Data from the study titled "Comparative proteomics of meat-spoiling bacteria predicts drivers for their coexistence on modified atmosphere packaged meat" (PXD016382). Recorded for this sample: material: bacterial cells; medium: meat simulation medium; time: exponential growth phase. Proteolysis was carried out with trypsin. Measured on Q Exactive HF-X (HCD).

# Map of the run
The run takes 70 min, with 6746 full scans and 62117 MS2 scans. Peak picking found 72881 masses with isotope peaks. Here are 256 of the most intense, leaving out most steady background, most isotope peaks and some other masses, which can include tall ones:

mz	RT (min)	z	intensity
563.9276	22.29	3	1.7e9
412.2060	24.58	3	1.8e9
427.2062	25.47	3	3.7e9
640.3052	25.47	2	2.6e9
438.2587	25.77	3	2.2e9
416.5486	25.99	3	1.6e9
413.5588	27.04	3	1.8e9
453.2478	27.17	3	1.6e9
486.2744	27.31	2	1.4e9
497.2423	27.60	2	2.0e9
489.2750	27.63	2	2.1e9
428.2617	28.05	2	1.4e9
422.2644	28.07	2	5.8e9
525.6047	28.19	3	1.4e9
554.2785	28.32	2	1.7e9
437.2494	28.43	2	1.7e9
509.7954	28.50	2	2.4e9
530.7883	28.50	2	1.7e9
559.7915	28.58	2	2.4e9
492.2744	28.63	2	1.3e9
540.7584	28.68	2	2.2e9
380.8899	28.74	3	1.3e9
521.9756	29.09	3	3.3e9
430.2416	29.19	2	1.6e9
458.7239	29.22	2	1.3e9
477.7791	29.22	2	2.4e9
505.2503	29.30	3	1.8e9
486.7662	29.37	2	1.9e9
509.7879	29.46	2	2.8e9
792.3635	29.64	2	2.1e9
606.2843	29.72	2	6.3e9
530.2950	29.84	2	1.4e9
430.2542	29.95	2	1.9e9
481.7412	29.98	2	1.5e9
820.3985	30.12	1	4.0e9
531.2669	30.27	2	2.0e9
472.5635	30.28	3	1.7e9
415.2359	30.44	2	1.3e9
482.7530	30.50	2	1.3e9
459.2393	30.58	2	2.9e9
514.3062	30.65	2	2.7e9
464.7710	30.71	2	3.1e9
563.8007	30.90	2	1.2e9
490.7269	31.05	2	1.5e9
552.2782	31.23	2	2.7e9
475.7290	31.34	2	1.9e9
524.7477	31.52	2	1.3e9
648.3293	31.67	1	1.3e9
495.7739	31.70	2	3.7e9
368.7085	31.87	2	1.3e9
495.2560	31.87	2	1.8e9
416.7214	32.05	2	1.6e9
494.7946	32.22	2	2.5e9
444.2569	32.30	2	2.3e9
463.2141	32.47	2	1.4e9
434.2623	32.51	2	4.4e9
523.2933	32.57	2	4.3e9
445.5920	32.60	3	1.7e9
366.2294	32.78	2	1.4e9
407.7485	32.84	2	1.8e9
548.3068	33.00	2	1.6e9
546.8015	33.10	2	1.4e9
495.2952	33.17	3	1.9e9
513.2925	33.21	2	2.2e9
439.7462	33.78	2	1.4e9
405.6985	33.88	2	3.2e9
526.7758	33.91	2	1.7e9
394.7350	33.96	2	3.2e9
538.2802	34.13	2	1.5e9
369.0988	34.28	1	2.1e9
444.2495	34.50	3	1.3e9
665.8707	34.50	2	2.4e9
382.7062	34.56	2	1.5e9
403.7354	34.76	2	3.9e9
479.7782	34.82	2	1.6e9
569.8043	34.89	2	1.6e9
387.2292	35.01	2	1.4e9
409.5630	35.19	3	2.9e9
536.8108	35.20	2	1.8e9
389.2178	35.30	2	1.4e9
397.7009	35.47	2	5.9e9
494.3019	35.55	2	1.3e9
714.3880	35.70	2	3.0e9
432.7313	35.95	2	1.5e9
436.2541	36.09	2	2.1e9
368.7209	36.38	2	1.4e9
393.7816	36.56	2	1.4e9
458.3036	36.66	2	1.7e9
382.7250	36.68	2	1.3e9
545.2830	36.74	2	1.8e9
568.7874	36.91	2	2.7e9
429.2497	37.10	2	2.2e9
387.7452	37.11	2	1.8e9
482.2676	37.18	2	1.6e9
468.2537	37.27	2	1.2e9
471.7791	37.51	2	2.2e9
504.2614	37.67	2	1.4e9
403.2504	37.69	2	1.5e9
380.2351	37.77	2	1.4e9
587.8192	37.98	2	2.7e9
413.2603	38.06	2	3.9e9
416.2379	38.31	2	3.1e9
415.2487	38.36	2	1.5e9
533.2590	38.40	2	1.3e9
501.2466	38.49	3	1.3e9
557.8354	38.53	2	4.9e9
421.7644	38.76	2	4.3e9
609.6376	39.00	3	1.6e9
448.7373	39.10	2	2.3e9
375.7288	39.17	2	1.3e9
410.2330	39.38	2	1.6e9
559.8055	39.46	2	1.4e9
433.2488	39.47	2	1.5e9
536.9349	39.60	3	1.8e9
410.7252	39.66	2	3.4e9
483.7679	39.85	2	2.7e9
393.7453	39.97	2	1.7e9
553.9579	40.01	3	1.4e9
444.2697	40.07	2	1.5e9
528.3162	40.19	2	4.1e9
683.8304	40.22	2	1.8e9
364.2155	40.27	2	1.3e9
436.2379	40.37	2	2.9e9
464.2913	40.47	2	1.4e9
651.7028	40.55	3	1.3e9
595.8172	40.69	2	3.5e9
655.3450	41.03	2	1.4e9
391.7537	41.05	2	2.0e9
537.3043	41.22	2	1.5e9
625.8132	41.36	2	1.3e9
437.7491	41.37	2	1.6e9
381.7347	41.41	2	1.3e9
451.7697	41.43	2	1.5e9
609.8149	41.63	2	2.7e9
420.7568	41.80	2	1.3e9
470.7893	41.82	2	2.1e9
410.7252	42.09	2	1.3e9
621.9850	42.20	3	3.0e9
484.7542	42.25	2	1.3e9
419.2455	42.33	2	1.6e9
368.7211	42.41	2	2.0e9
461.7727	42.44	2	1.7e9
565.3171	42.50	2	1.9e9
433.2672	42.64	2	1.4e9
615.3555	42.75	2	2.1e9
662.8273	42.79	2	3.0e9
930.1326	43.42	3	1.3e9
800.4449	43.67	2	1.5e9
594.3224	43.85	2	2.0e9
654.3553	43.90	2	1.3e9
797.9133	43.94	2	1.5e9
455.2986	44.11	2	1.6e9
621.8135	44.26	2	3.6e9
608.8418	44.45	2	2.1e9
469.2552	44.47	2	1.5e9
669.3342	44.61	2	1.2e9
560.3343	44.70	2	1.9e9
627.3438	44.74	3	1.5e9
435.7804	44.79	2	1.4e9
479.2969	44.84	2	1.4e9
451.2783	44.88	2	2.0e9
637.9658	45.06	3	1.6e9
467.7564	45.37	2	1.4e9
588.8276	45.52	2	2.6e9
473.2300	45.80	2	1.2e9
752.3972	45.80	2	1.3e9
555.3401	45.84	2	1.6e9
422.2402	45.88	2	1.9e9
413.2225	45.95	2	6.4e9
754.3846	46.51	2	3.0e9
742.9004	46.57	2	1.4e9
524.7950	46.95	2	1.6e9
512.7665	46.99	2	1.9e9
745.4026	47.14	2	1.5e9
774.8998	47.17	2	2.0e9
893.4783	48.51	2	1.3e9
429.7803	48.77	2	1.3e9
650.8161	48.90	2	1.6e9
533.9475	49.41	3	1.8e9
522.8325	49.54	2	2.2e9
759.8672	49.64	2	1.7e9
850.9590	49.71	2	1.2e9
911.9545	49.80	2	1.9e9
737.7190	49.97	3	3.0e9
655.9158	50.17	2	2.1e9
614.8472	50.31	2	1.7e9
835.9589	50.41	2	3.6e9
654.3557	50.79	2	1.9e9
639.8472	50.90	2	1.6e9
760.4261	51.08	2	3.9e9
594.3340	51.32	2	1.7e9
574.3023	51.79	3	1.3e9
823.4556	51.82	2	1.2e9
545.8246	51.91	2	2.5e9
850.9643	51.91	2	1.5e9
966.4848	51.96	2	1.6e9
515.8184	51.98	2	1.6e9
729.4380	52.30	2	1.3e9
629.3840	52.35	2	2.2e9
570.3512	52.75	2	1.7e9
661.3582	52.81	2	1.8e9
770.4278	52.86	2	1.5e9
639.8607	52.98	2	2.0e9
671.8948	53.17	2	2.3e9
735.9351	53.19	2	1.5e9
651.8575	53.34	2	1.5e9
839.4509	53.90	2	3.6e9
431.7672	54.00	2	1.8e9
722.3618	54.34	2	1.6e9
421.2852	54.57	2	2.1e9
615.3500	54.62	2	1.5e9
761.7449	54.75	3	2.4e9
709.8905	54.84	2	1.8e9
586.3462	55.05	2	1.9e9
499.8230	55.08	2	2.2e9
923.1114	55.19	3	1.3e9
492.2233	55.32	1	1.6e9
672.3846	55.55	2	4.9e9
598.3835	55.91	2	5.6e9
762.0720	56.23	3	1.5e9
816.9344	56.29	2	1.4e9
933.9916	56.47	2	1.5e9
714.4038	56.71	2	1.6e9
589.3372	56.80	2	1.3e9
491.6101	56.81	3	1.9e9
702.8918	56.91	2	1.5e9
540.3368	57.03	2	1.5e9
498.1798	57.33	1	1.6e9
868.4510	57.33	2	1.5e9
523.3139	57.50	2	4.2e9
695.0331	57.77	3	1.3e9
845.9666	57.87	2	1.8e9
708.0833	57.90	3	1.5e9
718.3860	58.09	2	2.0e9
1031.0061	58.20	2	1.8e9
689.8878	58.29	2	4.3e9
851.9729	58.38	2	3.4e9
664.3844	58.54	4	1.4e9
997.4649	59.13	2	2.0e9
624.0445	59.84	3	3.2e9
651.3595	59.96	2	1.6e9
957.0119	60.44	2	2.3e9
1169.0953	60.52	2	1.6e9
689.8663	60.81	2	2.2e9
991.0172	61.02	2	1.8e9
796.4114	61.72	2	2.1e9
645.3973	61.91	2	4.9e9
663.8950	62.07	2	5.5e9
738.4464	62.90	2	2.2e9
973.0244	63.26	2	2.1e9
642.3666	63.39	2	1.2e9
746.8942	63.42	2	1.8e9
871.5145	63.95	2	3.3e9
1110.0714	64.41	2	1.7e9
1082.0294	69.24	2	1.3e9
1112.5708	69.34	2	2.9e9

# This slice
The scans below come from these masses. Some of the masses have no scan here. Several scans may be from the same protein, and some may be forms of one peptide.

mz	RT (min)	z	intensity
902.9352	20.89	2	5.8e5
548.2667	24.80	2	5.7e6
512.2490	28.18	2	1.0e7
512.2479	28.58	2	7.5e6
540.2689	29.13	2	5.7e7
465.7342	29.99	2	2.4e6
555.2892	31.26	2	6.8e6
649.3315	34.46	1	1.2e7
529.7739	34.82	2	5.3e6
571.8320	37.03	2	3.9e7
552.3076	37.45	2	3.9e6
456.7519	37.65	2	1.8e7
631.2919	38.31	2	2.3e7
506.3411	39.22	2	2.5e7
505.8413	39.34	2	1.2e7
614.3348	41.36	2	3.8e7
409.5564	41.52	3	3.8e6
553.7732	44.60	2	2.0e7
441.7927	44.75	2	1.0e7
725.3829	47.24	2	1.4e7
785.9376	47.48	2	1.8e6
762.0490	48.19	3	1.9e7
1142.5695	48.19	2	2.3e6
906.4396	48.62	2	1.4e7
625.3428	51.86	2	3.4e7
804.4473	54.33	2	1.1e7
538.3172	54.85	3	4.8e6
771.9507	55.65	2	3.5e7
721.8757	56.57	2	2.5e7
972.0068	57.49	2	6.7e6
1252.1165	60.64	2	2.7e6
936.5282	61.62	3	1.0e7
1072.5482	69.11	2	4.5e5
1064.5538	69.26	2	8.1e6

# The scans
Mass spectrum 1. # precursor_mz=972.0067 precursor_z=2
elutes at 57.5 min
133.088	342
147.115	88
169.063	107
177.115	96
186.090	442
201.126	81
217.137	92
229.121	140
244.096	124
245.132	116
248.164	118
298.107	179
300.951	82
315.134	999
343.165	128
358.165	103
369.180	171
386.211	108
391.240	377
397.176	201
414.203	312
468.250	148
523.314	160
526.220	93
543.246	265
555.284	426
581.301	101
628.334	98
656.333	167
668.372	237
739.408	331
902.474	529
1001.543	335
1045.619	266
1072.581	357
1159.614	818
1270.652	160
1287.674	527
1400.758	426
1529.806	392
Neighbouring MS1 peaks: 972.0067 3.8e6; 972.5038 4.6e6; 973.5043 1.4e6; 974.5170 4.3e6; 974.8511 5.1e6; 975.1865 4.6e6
Fragment matches:
147.12 → y1
169.06 → b2-NH3
186.09 → b2
201.13 → internal LS
229.12 → internal EV
244.10 → internal NE
248.16 → y2
298.11 → b3-NH3
315.13 → b3
343.17 → internal NEV
358.17 → internal EVE
386.21 → a4
397.18 → b4-NH3
414.20 → b4
468.25 → y4
526.22 → b5-NH3
543.25 → b5
555.28 → y5
628.33 → a6
656.33 → b6
668.37 → y6
739.41 → y7
902.47 → y8
1001.54 → y9
1072.58 → y10
1159.61 → y11
1270.65 → y12-NH3
1287.67 → y12
1400.76 → y13
1529.81 → y14
Candidates:
#1 ANEVELQSAVYALSGYTK 99%
From: Cellulose synthase (CKN69_04575, A0A7Z8CZB3)

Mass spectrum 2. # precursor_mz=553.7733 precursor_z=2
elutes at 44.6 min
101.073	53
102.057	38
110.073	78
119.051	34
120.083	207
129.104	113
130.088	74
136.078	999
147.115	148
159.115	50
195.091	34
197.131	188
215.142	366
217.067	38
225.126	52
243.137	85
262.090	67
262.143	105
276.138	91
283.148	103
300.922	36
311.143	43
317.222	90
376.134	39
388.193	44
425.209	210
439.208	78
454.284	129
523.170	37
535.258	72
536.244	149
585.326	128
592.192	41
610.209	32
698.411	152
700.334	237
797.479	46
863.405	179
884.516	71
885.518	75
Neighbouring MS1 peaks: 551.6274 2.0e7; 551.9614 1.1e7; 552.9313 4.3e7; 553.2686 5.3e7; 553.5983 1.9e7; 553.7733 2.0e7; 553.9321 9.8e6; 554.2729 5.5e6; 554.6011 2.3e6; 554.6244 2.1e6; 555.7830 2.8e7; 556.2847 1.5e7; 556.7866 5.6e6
Fragment matches:
101.07 → imm(Q)
102.06 → a1
120.08 → imm(F)
129.10 → y1-H2O
130.09 → y1-NH3
136.08 → imm(Y)
147.12 → y1
215.14 → a2
225.13 → b2-H2O
243.14 → b2
262.14 → y2
276.14 → internal FQ
283.15 → internal YF-CO
311.14 → internal YF
388.19 → b3-H2O
425.21 → y3
535.26 → b4-H2O
536.24 → y4-NH3
700.33 → y5
863.41 → y6
Candidates:
#1 ELYFQYDK as its M+1 isotope 99%
From: Cellulose synthase (CKN69_04575, A0A7Z8CZB3)

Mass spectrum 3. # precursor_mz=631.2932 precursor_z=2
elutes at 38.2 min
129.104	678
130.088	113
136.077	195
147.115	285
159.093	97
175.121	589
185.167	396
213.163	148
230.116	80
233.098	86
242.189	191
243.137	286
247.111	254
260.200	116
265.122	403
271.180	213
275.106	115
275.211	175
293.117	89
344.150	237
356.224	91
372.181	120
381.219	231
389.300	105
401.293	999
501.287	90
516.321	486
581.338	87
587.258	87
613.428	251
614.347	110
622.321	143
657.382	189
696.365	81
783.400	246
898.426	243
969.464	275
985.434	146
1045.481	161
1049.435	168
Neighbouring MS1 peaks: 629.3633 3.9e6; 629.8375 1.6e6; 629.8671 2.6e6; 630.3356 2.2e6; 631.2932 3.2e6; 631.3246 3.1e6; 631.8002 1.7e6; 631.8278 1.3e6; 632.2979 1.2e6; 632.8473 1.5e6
Fragment matches:
129.10 → y1-H2O
130.09 → y1-NH3
136.08 → imm(Y)
147.12 → y1
265.12 → a2
275.11 → b2-H2O
293.12 → b2
381.22 → y3
581.34 → y5
696.37 → y6
783.40 → y7
898.43 → y8
969.46 → y9
Candidates:
#1 EYADSDTVSFK 99%
From: Cellulose synthase (CKN69_04575, A0A7Z8CZB3)

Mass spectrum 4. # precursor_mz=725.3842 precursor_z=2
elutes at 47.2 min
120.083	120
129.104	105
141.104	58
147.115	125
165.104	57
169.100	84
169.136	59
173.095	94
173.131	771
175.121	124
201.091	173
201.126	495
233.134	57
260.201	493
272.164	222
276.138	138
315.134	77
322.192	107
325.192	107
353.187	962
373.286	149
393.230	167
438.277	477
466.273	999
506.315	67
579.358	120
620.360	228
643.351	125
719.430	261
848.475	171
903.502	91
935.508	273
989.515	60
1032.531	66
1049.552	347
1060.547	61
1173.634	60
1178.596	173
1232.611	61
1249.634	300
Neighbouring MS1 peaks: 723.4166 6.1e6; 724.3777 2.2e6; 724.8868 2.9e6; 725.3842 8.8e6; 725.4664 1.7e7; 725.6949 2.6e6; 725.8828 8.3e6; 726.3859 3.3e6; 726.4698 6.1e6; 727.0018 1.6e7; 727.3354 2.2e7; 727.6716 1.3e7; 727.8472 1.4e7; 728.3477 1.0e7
Fragment matches:
120.08 → imm(F)
173.10 → internal AE-CO
173.13 → a2
175.12 → y1
201.09 → internal AE
201.13 → b2
272.16 → b3
315.13 → internal AEN
322.19 → y2
393.23 → y3
506.32 → y4
620.36 → y5
719.43 → y6
848.48 → y7
935.51 → y8
1032.53 → y9-NH3
1049.55 → y9
1178.60 → y10
1232.61 → y11-NH3
1249.63 → y11
Candidates:
#1 SIAENSEVNLAFR 99%
From: Cellulose synthase (CKN69_04575, A0A7Z8CZB3)

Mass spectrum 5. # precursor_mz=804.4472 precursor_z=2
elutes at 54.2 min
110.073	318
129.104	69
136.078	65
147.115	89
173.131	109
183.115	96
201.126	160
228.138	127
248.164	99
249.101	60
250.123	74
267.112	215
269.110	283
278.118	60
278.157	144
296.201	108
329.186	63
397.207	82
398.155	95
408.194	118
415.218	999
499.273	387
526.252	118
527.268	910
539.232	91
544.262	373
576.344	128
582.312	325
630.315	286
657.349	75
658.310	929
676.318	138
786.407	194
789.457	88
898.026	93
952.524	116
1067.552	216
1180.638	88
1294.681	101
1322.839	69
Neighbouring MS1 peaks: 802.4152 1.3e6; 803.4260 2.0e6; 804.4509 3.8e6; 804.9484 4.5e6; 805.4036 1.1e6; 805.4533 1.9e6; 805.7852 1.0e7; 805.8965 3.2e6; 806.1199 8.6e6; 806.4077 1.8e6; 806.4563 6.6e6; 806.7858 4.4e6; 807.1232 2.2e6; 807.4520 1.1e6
Fragment matches:
129.10 → y1-H2O
136.08 → imm(Y)
147.12 → y1
173.13 → a2
183.12 → b2-H2O
201.13 → b2
248.16 → y2
296.20 → b3-H2O
329.19 → internal TLN
576.34 → y5
582.31 → y10-NH3²⁺
789.46 → y7
952.52 → y8
1067.55 → y9
1180.64 → y10
1294.68 → y11
Candidates:
#1 VTLNLDYNVSQLTK 99%
From: Cellulose synthase (CKN69_04575, A0A7Z8CZB3)

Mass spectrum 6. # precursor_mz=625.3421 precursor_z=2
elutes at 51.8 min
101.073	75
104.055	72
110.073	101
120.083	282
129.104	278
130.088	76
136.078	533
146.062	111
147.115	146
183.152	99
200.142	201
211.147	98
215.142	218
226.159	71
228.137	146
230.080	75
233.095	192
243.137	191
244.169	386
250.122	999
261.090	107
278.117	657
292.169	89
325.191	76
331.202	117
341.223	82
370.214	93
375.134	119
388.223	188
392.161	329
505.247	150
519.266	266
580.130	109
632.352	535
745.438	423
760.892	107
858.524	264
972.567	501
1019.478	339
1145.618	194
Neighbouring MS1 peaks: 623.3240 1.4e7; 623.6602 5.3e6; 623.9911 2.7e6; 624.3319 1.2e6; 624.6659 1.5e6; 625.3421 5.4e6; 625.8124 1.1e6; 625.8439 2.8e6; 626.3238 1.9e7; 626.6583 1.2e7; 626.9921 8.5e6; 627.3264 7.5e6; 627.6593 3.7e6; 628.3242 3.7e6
Fragment matches:
104.06 → imm(M)
129.10 → y1-H2O
130.09 → y1-NH3
136.08 → imm(Y)
147.12 → y1
200.14 → internal NL-CO
226.16 → y2-H2O
228.14 → internal NL
244.17 → y2
250.12 → a2
261.09 → b2-NH3
278.12 → b2
331.20 → y3
341.22 → internal NLI
370.21 → y4-H2O
375.13 → b3-NH3
388.22 → y4
392.16 → b3
505.25 → b4
519.27 → y5
632.35 → y6
745.44 → y7
858.52 → y8
972.57 → y9
Candidates:
#1 NYNLILMGSPK 99%
From: Cellulose synthase (CKN69_04575, A0A7Z8CZB3)

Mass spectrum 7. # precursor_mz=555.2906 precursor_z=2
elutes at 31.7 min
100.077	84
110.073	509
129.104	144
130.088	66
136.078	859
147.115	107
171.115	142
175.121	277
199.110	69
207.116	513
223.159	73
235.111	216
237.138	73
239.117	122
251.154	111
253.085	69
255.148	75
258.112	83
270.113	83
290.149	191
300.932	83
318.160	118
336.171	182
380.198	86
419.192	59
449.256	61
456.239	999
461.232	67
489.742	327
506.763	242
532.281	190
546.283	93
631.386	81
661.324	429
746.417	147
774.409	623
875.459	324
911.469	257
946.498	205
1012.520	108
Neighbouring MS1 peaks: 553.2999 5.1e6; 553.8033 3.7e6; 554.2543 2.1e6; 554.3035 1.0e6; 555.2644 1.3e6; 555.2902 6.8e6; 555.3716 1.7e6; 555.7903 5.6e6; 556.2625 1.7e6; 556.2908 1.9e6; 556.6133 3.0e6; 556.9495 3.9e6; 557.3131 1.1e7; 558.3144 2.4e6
Fragment matches:
129.10 → y1-H2O
130.09 → y1-NH3
136.08 → imm(Y)
147.12 → y1
207.12 → a2
235.11 → b2
546.28 → precursor-H2O²⁺
631.39 → y6
746.42 → y7
875.46 → y8
946.50 → y9
Candidates:
#1 YAEDNTGIVK 90%
From: a variant or close relative of Cellulose synthase (CKN69_04575, A0A7Z8CZB3)

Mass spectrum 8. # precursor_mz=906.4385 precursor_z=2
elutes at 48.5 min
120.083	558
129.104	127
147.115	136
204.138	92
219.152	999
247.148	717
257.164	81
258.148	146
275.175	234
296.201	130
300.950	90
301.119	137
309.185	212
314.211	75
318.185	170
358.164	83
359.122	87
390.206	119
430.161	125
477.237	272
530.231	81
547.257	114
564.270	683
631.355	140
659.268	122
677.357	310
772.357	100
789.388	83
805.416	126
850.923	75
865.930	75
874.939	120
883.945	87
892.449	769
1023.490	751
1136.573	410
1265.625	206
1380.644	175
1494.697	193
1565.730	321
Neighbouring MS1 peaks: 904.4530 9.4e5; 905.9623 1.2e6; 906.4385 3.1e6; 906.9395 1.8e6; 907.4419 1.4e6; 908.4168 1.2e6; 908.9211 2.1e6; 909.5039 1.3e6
Fragment matches:
120.08 → imm(F)
129.10 → y1-H2O
147.12 → y1
219.15 → a2
247.15 → b2
257.16 → y2-H2O
258.15 → y2-NH3
275.18 → y2
301.12 → internal AND
318.19 → b3
358.16 → internal DEL
359.12 → internal NDE
390.21 → y3
430.16 → internal ANDE
477.24 → y4
530.23 → b5-NH3
547.26 → b5
564.27 → y5
677.36 → y6
772.36 → b7-NH3
789.39 → b7
805.42 → y7
892.45 → y8
1023.49 → y9
1136.57 → y10
1265.63 → y11
1380.64 → y12
1494.70 → y13
1565.73 → y14
Candidates:
#1 FVANDELMSQISSDQK 99%
From: Cellulose synthase (CKN69_04575, A0A7Z8CZB3)

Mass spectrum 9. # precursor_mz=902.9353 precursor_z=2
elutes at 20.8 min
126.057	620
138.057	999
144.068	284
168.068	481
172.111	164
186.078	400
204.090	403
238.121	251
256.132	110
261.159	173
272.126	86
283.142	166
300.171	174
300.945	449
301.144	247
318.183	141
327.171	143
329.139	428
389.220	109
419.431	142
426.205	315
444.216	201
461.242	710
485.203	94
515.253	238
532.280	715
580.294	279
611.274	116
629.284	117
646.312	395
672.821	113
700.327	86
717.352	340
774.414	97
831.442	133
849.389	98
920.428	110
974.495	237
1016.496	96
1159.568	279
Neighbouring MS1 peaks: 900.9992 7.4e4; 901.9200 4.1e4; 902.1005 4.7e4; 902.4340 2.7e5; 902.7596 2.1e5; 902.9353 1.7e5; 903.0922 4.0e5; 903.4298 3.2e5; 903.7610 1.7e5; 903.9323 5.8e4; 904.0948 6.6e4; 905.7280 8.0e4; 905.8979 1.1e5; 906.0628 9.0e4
Fragment matches: no ion series assigned
Candidates: not identified

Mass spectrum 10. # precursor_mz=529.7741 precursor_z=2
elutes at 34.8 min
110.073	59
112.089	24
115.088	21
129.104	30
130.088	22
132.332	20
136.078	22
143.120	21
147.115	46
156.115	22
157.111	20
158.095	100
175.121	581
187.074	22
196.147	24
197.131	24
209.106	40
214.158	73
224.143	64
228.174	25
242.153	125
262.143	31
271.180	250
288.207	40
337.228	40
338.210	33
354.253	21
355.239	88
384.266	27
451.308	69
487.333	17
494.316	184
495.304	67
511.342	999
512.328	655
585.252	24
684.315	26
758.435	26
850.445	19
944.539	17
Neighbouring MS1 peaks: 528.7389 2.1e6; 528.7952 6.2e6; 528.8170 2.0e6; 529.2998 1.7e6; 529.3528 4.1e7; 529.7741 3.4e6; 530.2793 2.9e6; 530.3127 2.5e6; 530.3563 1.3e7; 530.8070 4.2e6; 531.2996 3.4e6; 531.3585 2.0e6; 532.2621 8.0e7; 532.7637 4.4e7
Fragment matches:
110.07 → imm(H)
129.10 → y1-H2O
130.09 → y1-NH3
147.12 → y1
209.11 → b2
262.14 → y2
585.25 → b6
684.32 → b7
850.45 → y8
Candidates:
#1 HAGDGFVIDK 90%
From: Cellulose synthase (CKN69_04575, A0A7Z8CZB3)

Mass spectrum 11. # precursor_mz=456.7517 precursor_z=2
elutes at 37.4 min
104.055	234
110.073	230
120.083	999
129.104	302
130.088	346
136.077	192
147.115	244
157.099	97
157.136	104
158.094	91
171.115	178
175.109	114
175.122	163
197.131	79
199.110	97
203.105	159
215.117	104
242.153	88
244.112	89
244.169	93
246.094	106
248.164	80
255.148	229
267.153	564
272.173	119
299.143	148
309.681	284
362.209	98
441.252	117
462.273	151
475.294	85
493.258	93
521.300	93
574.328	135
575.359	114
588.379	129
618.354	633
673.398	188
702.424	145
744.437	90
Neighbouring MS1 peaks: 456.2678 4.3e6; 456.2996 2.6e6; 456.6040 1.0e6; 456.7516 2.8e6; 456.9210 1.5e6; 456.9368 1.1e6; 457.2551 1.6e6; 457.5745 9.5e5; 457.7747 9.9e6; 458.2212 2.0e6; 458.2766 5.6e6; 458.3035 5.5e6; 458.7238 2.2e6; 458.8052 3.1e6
Fragment matches:
120.08 → imm(F)
129.10 → y1-H2O
130.09 → y1-NH3
147.12 → y1
171.12 → internal PT-CO
175.11 → internal TT-CO
199.11 → internal PT
203.11 → internal TT
248.16 → y2
267.15 → a2
309.68 → y6²⁺
521.30 → y5
618.35 → y6
Candidates:
#1 FFPTTATK 99%
From: Cellulose synthase (CKN69_04575, A0A7Z8CZB3)

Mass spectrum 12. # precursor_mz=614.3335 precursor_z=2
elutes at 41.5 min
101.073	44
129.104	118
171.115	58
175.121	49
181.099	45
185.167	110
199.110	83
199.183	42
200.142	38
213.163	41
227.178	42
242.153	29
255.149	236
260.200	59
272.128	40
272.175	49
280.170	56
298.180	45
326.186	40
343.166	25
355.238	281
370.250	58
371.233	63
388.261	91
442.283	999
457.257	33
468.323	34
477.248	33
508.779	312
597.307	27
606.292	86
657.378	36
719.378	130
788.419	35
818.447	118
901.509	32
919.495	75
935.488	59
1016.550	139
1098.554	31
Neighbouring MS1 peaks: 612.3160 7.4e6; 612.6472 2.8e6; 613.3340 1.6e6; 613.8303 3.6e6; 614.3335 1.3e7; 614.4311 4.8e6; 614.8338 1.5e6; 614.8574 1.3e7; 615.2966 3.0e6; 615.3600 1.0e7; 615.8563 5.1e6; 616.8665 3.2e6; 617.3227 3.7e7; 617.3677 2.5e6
Fragment matches:
175.12 → y1
457.26 → y4
657.38 → y6
788.42 → y7
935.49 → y8
1098.55 → y9
Candidates:
#1 KYFMSLPANR as its M+1 isotope 90%
From: Cellulose synthase (CKN69_04575, A0A7Z8CZB3)

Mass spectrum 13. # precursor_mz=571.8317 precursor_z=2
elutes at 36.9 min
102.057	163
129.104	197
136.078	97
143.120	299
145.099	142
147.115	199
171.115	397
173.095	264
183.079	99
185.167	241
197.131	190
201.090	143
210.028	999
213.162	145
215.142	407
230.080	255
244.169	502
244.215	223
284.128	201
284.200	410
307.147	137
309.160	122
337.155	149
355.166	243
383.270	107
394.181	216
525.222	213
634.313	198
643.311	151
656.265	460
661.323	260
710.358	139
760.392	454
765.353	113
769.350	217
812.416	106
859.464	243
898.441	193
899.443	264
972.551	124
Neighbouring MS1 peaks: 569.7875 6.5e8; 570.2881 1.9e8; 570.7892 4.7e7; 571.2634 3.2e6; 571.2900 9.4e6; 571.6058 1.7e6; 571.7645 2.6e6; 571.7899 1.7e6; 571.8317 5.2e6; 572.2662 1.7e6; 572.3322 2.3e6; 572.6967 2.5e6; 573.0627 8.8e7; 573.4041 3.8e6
Fragment matches:
129.10 → y1-H2O
143.12 → a2
147.12 → y1
171.12 → b2
244.17 → y2
284.20 → b3
383.27 → b4
643.31 → y6-H2O
661.32 → y6
760.39 → y7
859.46 → y8
972.55 → y9
Candidates:
#1 AVLVVTSNDPK 99%
From: Cellulose synthase (CKN69_04575, A0A7Z8CZB3)
Apparently also in the isolation window: EATAIMMSC(cam)K, 2+, precursor 571.26. Ions: b2 201.09, y2 307.15, y3 394.18, y4 525.22, y5 656.27, y6 769.35

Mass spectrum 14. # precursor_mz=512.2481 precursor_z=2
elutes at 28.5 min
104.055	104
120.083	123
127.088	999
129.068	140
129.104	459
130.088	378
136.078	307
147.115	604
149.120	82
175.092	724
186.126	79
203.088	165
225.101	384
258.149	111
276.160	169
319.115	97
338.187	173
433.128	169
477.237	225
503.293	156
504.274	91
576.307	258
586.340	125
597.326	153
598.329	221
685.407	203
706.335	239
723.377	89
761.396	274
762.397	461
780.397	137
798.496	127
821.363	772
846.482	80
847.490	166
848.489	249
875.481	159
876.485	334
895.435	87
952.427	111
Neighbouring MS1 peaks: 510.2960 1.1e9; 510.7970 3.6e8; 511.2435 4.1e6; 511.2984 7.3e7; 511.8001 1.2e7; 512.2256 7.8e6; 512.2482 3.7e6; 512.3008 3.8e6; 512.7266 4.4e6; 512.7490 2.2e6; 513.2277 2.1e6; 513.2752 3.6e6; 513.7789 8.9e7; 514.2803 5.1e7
Fragment matches:
120.08 → imm(F)
129.07 → b2
129.10 → y1-H2O
130.09 → y1-NH3
147.12 → y1
258.15 → y2-H2O
276.16 → y2
477.24 → y4
576.31 → y5
723.38 → y6
780.40 → y7
895.44 → y8
Candidates:
#1 AGN(deam)GFVSNEK 99%
From: Cellulose synthase (CKN69_04575, A0A7Z8CZB3)

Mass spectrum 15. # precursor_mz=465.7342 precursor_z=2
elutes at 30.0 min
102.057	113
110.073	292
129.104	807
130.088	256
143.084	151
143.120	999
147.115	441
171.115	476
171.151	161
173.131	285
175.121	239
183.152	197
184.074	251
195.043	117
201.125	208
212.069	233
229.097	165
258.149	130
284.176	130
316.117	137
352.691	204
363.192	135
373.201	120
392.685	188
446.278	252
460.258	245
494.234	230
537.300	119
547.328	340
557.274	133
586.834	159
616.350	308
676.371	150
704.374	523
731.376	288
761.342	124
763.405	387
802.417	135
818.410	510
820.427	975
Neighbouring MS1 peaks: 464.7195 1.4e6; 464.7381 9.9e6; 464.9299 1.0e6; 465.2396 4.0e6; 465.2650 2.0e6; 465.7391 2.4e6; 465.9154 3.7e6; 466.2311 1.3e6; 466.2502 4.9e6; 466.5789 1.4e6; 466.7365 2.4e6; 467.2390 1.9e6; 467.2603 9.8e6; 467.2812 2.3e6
Fragment matches: no ion series assigned
Candidates: none found

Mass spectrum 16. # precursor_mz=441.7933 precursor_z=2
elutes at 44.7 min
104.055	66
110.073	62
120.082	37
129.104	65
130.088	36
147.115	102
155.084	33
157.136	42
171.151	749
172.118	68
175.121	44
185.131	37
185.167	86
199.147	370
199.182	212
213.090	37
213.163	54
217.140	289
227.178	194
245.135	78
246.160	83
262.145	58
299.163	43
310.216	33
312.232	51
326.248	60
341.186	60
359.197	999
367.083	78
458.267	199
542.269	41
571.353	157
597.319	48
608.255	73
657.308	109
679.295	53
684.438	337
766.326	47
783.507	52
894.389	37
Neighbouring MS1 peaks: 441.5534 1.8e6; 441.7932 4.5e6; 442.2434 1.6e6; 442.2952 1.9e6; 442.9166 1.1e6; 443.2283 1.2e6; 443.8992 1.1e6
Fragment matches:
129.10 → y1-H2O
130.09 → y1-NH3
147.12 → y1
171.15 → a2
185.17 → internal VI-CO
199.15 → b2
199.18 → internal IL-CO
213.09 → internal PD
213.16 → internal VI
227.18 → internal IL
262.15 → y2
310.22 → internal LVP
312.23 → b3
326.25 → internal VIL
341.19 → y3-H2O
359.20 → y3
458.27 → y4
571.35 → y5
684.44 → y6
783.51 → y7
Candidates:
#1 VVILVPDK 99%
From: Cellulose synthase (CKN69_04575, A0A7Z8CZB3)

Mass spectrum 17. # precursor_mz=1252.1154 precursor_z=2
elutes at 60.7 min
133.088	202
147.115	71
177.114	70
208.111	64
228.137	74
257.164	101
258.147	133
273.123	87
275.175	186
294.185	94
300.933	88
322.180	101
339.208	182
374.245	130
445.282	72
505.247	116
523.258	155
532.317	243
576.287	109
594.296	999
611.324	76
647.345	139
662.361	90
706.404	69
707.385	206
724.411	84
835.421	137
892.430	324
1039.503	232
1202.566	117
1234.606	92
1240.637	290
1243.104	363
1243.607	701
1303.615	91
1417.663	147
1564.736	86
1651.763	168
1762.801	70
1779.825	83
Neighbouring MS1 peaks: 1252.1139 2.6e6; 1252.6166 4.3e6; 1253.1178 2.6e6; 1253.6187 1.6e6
Fragment matches:
147.12 → y1
208.11 → b2-H2O
228.14 → internal VQ
257.16 → y2-H2O
258.15 → y2-NH3
273.12 → internal SNA
275.18 → y2
322.18 → b3-NH3
339.21 → b3
374.25 → y3
445.28 → y4
523.26 → b5-NH3
532.32 → y5
594.30 → b6-NH3
611.32 → b6
647.35 → y6
706.40 → b7-H2O
707.39 → b7-NH3
724.41 → b7
892.43 → y9
1039.50 → y10
1202.57 → y11
1243.10 → precursor-H2O²⁺
1243.61 → precursor-NH3²⁺
1303.62 → y12
1417.66 → y13
1564.74 → y14
1651.76 → y15
1762.80 → y16-NH3
1779.83 → y16
Candidates:
#1 QPISNAIQSFNTYFGGMDSAVQK 99%
From: Cellulose synthase (CKN69_04575, A0A7Z8CZB3)

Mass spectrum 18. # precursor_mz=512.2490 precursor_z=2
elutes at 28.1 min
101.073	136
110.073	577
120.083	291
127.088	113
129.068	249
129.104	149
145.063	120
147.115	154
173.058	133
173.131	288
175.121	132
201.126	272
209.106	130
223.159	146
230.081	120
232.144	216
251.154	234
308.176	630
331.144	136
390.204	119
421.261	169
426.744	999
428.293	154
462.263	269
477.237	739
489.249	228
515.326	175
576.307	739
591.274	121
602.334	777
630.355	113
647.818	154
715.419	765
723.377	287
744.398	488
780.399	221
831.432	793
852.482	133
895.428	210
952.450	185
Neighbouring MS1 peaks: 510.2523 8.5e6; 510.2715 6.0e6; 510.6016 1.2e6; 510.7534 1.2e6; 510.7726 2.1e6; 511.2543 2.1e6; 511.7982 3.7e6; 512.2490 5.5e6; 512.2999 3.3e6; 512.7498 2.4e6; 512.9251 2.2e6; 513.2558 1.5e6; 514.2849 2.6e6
The same precursor as scan 14 and at about the same time. Recurring here: scan 14's b2, y1, y4, y5, y6, y7 and y8.
Fragment matches:
101.07 → a2
120.08 → imm(F)
129.07 → b2
129.10 → y1-H2O
147.12 → y1
230.08 → internal GN(deam)G
390.20 → y3
477.24 → y4
576.31 → y5
723.38 → y6
780.40 → y7
895.43 → y8
952.45 → y9
Candidates:
#1 AGN(deam)GFVSNEK 99%
From: Cellulose synthase (CKN69_04575, A0A7Z8CZB3)

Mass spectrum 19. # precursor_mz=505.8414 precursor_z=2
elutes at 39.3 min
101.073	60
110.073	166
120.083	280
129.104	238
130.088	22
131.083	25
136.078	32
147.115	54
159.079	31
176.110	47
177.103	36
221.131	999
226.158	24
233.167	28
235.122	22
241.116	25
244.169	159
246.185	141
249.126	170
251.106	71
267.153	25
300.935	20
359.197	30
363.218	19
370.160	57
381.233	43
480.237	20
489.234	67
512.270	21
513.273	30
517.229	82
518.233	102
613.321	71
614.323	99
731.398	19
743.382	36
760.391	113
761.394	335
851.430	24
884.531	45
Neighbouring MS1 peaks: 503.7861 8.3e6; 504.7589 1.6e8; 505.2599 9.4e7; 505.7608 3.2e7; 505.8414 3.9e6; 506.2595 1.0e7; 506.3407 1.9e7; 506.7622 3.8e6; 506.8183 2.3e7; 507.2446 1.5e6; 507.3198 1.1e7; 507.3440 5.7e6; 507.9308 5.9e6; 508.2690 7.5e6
Fragment matches:
130.09 → y1-NH3
147.12 → y1
359.20 → y3
Candidates:
#1 KVVILVPDK 90%
From: Cellulose synthase (CKN69_04575, A0A7Z8CZB3)

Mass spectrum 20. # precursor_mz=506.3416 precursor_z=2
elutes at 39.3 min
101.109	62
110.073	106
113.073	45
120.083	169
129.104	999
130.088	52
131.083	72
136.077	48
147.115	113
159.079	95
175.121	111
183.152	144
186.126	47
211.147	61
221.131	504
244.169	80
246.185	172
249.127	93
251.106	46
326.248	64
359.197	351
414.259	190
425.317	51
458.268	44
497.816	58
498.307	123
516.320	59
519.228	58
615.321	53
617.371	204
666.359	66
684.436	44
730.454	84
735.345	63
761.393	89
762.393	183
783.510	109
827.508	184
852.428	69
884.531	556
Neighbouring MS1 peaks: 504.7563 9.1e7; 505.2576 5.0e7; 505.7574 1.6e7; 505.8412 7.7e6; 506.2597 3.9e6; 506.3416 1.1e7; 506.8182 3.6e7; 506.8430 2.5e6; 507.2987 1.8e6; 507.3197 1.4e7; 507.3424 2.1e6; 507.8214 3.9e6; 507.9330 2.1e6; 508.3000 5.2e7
Fragment matches:
101.11 → a1
129.10 → y1-H2O
130.09 → y1-NH3
147.12 → y1
211.15 → b2-NH3
359.20 → y3
458.27 → y4
684.44 → y6
783.51 → y7
Candidates:
#1 KVVILVPDK as its M+1 isotope 90%
From: Cellulose synthase (CKN69_04575, A0A7Z8CZB3)

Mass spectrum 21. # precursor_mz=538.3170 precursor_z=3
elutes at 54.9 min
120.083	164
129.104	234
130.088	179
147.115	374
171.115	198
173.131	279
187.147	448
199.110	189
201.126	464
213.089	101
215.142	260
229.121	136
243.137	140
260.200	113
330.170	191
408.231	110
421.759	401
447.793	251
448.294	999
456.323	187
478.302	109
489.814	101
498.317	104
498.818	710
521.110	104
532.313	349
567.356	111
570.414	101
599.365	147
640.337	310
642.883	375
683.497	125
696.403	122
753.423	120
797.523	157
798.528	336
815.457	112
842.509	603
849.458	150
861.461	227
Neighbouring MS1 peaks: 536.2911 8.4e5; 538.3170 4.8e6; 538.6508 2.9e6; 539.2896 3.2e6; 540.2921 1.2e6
Fragment matches:
129.10 → y1-H2O
130.09 → y1-NH3
147.12 → y1
330.17 → internal SLE
421.76 → y7²⁺
478.30 → y8²⁺
532.31 → precursor-H2O³⁺
567.36 → internal PKDLL
599.37 → y10²⁺
640.34 → b6-H2O
642.88 → y11²⁺
696.40 → internal PKDLLE
753.42 → b7-H2O
842.51 → y7
Candidates:
#1 QSLSLEIPKDLLEK 90%
From: Cellulose synthase (CKN69_04575, A0A7Z8CZB3)

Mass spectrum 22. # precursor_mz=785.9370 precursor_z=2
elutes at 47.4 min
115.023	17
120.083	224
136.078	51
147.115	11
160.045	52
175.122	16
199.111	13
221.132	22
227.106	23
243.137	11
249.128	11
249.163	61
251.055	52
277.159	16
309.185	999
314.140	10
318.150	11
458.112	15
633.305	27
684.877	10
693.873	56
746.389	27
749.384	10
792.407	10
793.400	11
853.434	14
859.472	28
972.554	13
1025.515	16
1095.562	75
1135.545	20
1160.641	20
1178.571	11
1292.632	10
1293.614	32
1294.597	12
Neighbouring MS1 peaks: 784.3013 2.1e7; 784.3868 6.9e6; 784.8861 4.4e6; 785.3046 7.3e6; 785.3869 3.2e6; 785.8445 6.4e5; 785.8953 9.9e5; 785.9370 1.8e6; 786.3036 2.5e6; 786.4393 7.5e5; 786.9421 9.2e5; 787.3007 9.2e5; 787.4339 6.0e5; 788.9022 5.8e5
Fragment matches:
175.12 → y1
633.31 → y5
693.87 → y12²⁺
746.39 → y6
859.47 → y7
972.55 → y8
1160.64 → y10
Candidates:
#1 IAPESTLLINTQDR 90%
From: Cellulose synthase (CKN69_04575, A0A7Z8CZB3)

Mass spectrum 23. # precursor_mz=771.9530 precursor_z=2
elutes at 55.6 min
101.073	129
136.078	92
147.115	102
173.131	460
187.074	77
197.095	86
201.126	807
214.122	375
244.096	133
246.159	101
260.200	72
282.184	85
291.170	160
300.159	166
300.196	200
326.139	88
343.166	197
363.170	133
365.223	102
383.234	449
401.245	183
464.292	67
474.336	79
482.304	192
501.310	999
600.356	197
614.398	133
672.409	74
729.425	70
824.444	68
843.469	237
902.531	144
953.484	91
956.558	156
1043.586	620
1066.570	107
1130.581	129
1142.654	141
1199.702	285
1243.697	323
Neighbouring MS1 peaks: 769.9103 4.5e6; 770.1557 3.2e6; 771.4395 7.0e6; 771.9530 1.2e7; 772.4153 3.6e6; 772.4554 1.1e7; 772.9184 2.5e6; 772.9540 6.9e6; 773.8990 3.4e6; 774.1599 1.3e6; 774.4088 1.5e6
Fragment matches:
147.12 → y1
173.13 → a2
201.13 → b2
282.18 → b3-H2O
291.17 → y3
300.20 → b3
383.23 → b4-H2O
401.25 → b4
482.30 → b5-H2O
501.31 → y5
614.40 → y6
729.43 → y7
843.47 → y8
956.56 → y9
1043.59 → y10
1142.65 → y11
1243.70 → y12
Candidates:
#1 SLVTVSINDIPIGSK 99%
From: Cellulose synthase (CKN69_04575, A0A7Z8CZB3)
Apparently also in the isolation window: VNEPTVDEAITILK, 2+, precursor 771.43. Ions: b2 214.12, y2 260.20, b3 343.17, y4 474.34, y8 902.53, y11 1199.70

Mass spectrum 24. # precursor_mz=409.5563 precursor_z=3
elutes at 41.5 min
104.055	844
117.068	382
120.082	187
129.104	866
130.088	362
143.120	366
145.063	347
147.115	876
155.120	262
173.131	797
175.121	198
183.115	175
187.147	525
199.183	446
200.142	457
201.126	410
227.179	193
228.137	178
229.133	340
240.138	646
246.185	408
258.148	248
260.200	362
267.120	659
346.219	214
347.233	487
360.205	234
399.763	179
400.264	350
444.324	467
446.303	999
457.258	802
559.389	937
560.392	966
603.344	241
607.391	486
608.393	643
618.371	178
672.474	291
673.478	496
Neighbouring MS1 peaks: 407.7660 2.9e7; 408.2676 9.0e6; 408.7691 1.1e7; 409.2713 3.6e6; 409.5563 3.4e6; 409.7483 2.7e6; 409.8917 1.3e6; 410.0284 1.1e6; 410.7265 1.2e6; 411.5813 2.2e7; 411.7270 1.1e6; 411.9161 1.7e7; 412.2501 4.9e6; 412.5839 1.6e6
Fragment matches:
104.06 → imm(M)
120.08 → imm(F)
175.12 → y1
229.13 → y4²⁺
360.21 → y3
457.26 → y4
Candidates:
#1 KYFMSLPANR 90%
From: Cellulose synthase (CKN69_04575, A0A7Z8CZB3)

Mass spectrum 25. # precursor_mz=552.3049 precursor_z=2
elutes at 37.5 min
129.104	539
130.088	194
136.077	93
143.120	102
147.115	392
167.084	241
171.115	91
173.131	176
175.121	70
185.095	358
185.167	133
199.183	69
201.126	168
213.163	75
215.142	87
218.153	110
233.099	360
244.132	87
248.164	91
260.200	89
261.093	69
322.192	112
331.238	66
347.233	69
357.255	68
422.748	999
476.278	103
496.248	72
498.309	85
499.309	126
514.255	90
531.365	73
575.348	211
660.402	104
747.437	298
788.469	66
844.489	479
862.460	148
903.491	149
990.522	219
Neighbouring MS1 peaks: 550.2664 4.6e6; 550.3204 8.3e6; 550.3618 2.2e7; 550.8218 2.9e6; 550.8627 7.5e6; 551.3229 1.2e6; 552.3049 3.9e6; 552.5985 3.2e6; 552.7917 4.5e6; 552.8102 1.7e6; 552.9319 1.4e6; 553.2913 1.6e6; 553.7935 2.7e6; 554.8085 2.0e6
Fragment matches:
129.10 → y1-H2O
130.09 → y1-NH3
147.12 → y1
173.13 → a2
201.13 → b2
248.16 → y2
347.23 → y3
476.28 → y4
575.35 → y5
788.47 → y7
903.49 → y8
990.52 → y9
Candidates:
#1 LSDNVVEVTK 90%
From: DNA-binding response regulator (CKN69_11445, A0A2R8A105)

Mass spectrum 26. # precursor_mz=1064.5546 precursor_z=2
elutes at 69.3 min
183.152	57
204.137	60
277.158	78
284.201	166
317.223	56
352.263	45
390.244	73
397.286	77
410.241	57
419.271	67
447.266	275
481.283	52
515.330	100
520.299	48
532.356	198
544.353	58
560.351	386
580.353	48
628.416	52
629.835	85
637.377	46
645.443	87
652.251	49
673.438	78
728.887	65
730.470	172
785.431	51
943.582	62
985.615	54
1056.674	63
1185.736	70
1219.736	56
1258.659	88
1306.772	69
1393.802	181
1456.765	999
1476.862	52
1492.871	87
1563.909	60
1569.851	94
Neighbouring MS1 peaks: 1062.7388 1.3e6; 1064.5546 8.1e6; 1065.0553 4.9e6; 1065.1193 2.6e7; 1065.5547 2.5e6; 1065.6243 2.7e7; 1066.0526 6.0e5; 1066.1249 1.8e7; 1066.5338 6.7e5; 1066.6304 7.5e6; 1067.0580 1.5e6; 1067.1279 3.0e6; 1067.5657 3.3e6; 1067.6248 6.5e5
Fragment matches:
204.14 → y2
317.22 → y3
544.35 → y5
652.25 → b5
985.62 → y9
1185.74 → y11
1476.86 → y13
Candidates:
#1 MDQNYYQSLTNIINLLGK 90%
From: Cellulose synthase (CKN69_04575, A0A7Z8CZB3)
Apparently also in the isolation window: GVPIAQAVSSYLNVPFVIVR, 2+, precursor 1065.13. Ions: b7 637.38, y6 730.47, y8 943.58, y9 1056.67, y10 1219.74, y11 1306.77, y12 1393.80, y13 1492.87, y14 1563.91

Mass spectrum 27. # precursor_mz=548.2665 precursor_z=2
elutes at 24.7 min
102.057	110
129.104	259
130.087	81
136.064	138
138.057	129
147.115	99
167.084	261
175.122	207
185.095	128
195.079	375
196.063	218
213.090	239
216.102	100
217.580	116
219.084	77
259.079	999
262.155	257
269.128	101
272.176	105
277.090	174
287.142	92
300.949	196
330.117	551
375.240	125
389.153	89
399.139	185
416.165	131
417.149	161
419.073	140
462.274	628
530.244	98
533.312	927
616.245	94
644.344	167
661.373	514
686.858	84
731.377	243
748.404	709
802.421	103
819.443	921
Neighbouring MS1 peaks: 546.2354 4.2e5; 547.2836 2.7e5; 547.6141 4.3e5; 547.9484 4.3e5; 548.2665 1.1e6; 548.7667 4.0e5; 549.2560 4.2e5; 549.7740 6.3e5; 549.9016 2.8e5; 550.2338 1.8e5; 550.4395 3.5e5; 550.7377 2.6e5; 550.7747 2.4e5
Fragment matches:
102.06 → a1
175.12 → y1
213.09 → b2-CH4SO
216.10 → internal SQ
219.08 → internal M(ox)A
259.08 → b2-H2O
262.16 → y2
269.13 → internal ASQ-H2O
277.09 → b2
287.14 → internal ASQ
330.12 → b3-H2O
375.24 → y3
417.15 → b4-H2O
462.27 → y4
533.31 → y5
616.25 → b6-H2O
644.34 → y6-NH3
661.37 → y6
731.38 → y7-NH3
748.40 → y7
802.42 → y8-NH3
819.44 → y8
Candidates:
#1 EM(ox)ASQASLSR 99%
From: Cellulose synthase (CKN69_04575, A0A7Z8CZB3)

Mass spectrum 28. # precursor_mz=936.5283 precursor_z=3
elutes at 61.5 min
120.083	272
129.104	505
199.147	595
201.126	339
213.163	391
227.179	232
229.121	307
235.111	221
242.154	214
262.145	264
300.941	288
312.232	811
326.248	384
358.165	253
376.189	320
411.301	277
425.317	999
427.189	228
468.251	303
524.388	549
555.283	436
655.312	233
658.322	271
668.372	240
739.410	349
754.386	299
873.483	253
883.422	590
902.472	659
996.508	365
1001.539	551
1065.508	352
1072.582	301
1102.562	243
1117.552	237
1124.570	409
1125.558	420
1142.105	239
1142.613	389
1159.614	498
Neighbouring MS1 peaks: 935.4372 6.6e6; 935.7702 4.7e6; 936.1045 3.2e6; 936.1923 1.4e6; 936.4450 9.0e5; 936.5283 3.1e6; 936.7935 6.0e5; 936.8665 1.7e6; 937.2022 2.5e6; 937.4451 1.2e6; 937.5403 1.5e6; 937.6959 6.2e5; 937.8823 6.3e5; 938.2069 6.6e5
Fragment matches:
129.10 → y1-H2O
199.15 → b2
201.13 → internal LS
213.16 → internal VI
227.18 → internal IL
229.12 → internal EV
235.11 → internal YA
242.15 → internal LQ
312.23 → b3
326.25 → internal VIL
358.17 → internal EVE
425.32 → b4
468.25 → y4
524.39 → b5
555.28 → y5
655.31 → internal PDKANE
668.37 → y6
739.41 → y7
902.47 → y8
1001.54 → y9
1072.58 → y10
1159.61 → y11
Candidates:
#1 VVILVPDKANEVELQSAVYALSGYTK as its M+1 isotope 90%
From: Cellulose synthase (CKN69_04575, A0A7Z8CZB3)

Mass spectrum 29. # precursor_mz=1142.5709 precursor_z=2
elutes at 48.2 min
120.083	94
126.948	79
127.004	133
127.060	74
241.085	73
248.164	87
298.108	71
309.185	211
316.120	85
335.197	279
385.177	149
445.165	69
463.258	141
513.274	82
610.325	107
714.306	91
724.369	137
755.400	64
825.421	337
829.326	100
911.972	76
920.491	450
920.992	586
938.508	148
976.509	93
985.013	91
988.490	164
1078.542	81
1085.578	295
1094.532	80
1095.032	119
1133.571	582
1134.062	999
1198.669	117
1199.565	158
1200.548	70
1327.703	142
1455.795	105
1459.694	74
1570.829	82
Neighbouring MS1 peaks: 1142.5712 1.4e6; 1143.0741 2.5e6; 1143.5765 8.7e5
Fragment matches:
120.08 → imm(F)
248.16 → y2
298.11 → b3-H2O
316.12 → b3
335.20 → y3
385.18 → internal PTAD
445.17 → b4
463.26 → y4
513.27 → internal PTADK
610.33 → y5
714.31 → b7
724.37 → y6
825.42 → y7
829.33 → b8
911.97 → y16-NH3²⁺
920.49 → y16²⁺
920.99 → y16²⁺ iso1
938.51 → y8
976.51 → y17-NH3²⁺
985.01 → y17²⁺
1085.58 → y9
1133.57 → precursor-H2O²⁺
1134.06 → precursor-NH3²⁺
1198.67 → y10
1199.57 → b11
1327.70 → y11
1455.80 → y12
1459.69 → b13
1570.83 → y13
Candidates:
#1 EGEEPTADKEIFITNFQSTK 99%
From: Cellulose synthase (CKN69_04575, A0A7Z8CZB3)

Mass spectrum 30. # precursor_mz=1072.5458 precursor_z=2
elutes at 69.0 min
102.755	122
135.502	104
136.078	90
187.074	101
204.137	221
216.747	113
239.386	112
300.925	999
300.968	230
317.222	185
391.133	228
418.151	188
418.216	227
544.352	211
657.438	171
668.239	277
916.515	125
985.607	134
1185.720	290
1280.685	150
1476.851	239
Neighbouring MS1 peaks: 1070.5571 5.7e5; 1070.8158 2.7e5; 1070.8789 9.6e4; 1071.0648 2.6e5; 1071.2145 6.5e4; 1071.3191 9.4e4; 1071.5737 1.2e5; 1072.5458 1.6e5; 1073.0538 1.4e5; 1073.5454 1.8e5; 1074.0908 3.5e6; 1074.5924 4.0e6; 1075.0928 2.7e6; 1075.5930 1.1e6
Against scan 26, the neutral mass is about 15.98 Da heavier. Shared peaks include that scan's y2, y3, y5, y9, y11 and y13. Shifted by that mass: scan 26's b5 to 668.24.
Fragment matches:
136.08 → imm(Y)
204.14 → y2
317.22 → y3
391.13 → b3
544.35 → y5
657.44 → y6
668.24 → b5
985.61 → y9
1185.72 → y11
1476.85 → y13
Candidates:
#1 M(ox)DQNYYQSLTNIINLLGK 90%
From: Cellulose synthase (CKN69_04575, A0A7Z8CZB3)

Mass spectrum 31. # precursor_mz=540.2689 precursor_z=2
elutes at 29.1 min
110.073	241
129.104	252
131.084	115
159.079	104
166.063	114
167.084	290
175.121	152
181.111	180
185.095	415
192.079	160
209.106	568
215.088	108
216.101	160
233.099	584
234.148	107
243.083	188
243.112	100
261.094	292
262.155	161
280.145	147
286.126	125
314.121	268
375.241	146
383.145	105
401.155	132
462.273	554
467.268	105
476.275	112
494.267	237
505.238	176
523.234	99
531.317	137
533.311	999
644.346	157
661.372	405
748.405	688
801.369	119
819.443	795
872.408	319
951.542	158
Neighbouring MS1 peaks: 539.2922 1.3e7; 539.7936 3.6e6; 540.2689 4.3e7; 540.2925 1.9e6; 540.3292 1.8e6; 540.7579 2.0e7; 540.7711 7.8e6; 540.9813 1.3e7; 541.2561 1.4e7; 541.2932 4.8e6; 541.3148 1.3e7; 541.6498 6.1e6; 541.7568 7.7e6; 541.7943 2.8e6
Relative to scan 27, this peptide measures about 16.00 Da lighter. Recurring here: scan 27's y1, y2, y3, y4, y5, y6, y7 and y8. Moved by the same mass: that scan's b2 to 261.09.
Fragment matches:
131.08 → internal AS-CO
159.08 → internal AS
175.12 → y1
216.10 → internal SQ
233.10 → a2
243.08 → b2-H2O
261.09 → b2
262.16 → y2
314.12 → b3-H2O
375.24 → y3
401.16 → b4-H2O
462.27 → y4
533.31 → y5
644.35 → y6-NH3
661.37 → y6
748.41 → y7
819.44 → y8
Candidates:
#1 EMASQASLSR 99%
From: Cellulose synthase (CKN69_04575, A0A7Z8CZB3)
Apparently also in the isolation window: AHAFC(cam)PYSK, 2+, precursor 540.76. Ions: b2 209.11, y2 234.15, b3 280.15, y4 494.27, y6 801.37, y7 872.41

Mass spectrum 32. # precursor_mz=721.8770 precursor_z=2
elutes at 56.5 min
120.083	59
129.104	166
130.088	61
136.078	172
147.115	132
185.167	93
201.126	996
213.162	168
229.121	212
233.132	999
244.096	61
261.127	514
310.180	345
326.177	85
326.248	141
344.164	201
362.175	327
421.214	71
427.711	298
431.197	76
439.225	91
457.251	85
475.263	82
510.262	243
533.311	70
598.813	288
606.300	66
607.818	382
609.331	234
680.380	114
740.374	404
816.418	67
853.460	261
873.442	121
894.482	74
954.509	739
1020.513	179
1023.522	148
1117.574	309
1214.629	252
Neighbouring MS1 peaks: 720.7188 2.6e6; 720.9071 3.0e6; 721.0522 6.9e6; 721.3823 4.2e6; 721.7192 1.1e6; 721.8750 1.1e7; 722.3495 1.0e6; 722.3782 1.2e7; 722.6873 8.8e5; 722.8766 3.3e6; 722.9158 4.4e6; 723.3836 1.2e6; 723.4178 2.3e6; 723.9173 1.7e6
Fragment matches:
129.10 → y1-H2O
130.09 → y1-NH3
136.08 → imm(Y)
147.12 → y1
201.13 → a2
229.12 → b2
233.13 → internal PY-CO
261.13 → internal PY
310.18 → y2
326.18 → b3
362.18 → y6-NH3²⁺
421.21 → y3-H2O
439.23 → y3
475.26 → internal LPYT
510.26 → y4
598.81 → y10-H2O²⁺
606.30 → internal PYTIM
607.82 → y10²⁺
609.33 → y5
740.37 → y6
853.46 → y7
954.51 → y8
1117.57 → y9
1214.63 → y10
Candidates:
#1 DLPYTIMVAEYK 99%
From: Cellulose synthase (CKN69_04575, A0A7Z8CZB3)

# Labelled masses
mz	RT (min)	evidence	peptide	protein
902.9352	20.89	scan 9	unlabelled	-
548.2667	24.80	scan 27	EM(ox)ASQASLSR	Cellulose synthase (A0A7Z8CZB3)
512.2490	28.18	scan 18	AGN(deam)GFVSNEK	Cellulose synthase (A0A7Z8CZB3)
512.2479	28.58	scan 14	AGN(deam)GFVSNEK	Cellulose synthase (A0A7Z8CZB3)
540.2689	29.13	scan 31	EMASQASLSR	Cellulose synthase (A0A7Z8CZB3)
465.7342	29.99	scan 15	unlabelled	-
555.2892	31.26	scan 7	YAEDNTGIVK	a variant or close relative of Cellulose synthase (A0A7Z8CZB3)
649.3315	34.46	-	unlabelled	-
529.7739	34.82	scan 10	HAGDGFVIDK	Cellulose synthase (A0A7Z8CZB3)
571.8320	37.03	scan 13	AVLVVTSNDPK	Cellulose synthase (A0A7Z8CZB3)
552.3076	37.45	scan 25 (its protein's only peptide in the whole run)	LSDNVVEVTK	DNA-binding response regulator (A0A2R8A105) (rests on one peptide)
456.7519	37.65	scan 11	FFPTTATK	Cellulose synthase (A0A7Z8CZB3)
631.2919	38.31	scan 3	EYADSDTVSFK	Cellulose synthase (A0A7Z8CZB3)
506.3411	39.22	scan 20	KVVILVPDK as its M+1 isotope	Cellulose synthase (A0A7Z8CZB3)
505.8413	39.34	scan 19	KVVILVPDK	Cellulose synthase (A0A7Z8CZB3)
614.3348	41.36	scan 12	KYFMSLPANR as its M+1 isotope	Cellulose synthase (A0A7Z8CZB3)
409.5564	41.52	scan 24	KYFMSLPANR	Cellulose synthase (A0A7Z8CZB3)
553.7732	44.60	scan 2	ELYFQYDK as its M+1 isotope	Cellulose synthase (A0A7Z8CZB3)
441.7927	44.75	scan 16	VVILVPDK	Cellulose synthase (A0A7Z8CZB3)
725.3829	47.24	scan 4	SIAENSEVNLAFR	Cellulose synthase (A0A7Z8CZB3)
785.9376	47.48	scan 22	IAPESTLLINTQDR	Cellulose synthase (A0A7Z8CZB3)
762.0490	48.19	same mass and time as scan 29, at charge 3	EGEEPTADKEIFITNFQSTK	Cellulose synthase (A0A7Z8CZB3)
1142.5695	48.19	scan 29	EGEEPTADKEIFITNFQSTK	Cellulose synthase (A0A7Z8CZB3)
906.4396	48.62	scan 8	FVANDELMSQISSDQK	Cellulose synthase (A0A7Z8CZB3)
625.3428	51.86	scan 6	NYNLILMGSPK	Cellulose synthase (A0A7Z8CZB3)
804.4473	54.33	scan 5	VTLNLDYNVSQLTK	Cellulose synthase (A0A7Z8CZB3)
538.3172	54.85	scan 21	QSLSLEIPKDLLEK	Cellulose synthase (A0A7Z8CZB3)
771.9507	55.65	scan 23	SLVTVSINDIPIGSK	Cellulose synthase (A0A7Z8CZB3)
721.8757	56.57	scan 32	DLPYTIMVAEYK	Cellulose synthase (A0A7Z8CZB3)
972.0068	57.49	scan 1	ANEVELQSAVYALSGYTK	Cellulose synthase (A0A7Z8CZB3)
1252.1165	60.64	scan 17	QPISNAIQSFNTYFGGMDSAVQK	Cellulose synthase (A0A7Z8CZB3)
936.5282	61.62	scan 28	VVILVPDKANEVELQSAVYALSGYTK as its M+1 isotope	Cellulose synthase (A0A7Z8CZB3)
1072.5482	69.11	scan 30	M(ox)DQNYYQSLTNIINLLGK	Cellulose synthase (A0A7Z8CZB3)
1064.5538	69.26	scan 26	MDQNYYQSLTNIINLLGK	Cellulose synthase (A0A7Z8CZB3)

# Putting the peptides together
- Scans 1, 2, 3, 4, 5, 6, 7, 8, 10, 11, 12, 13, 14, 16, 17, 18, 19, 20, 21, 22, 23, 24, 26, 27, 28, 29, 30, 31 and 32: 24 peptides of Cellulose synthase (CKN69_04575, A0A7Z8CZB3) or of its close relatives.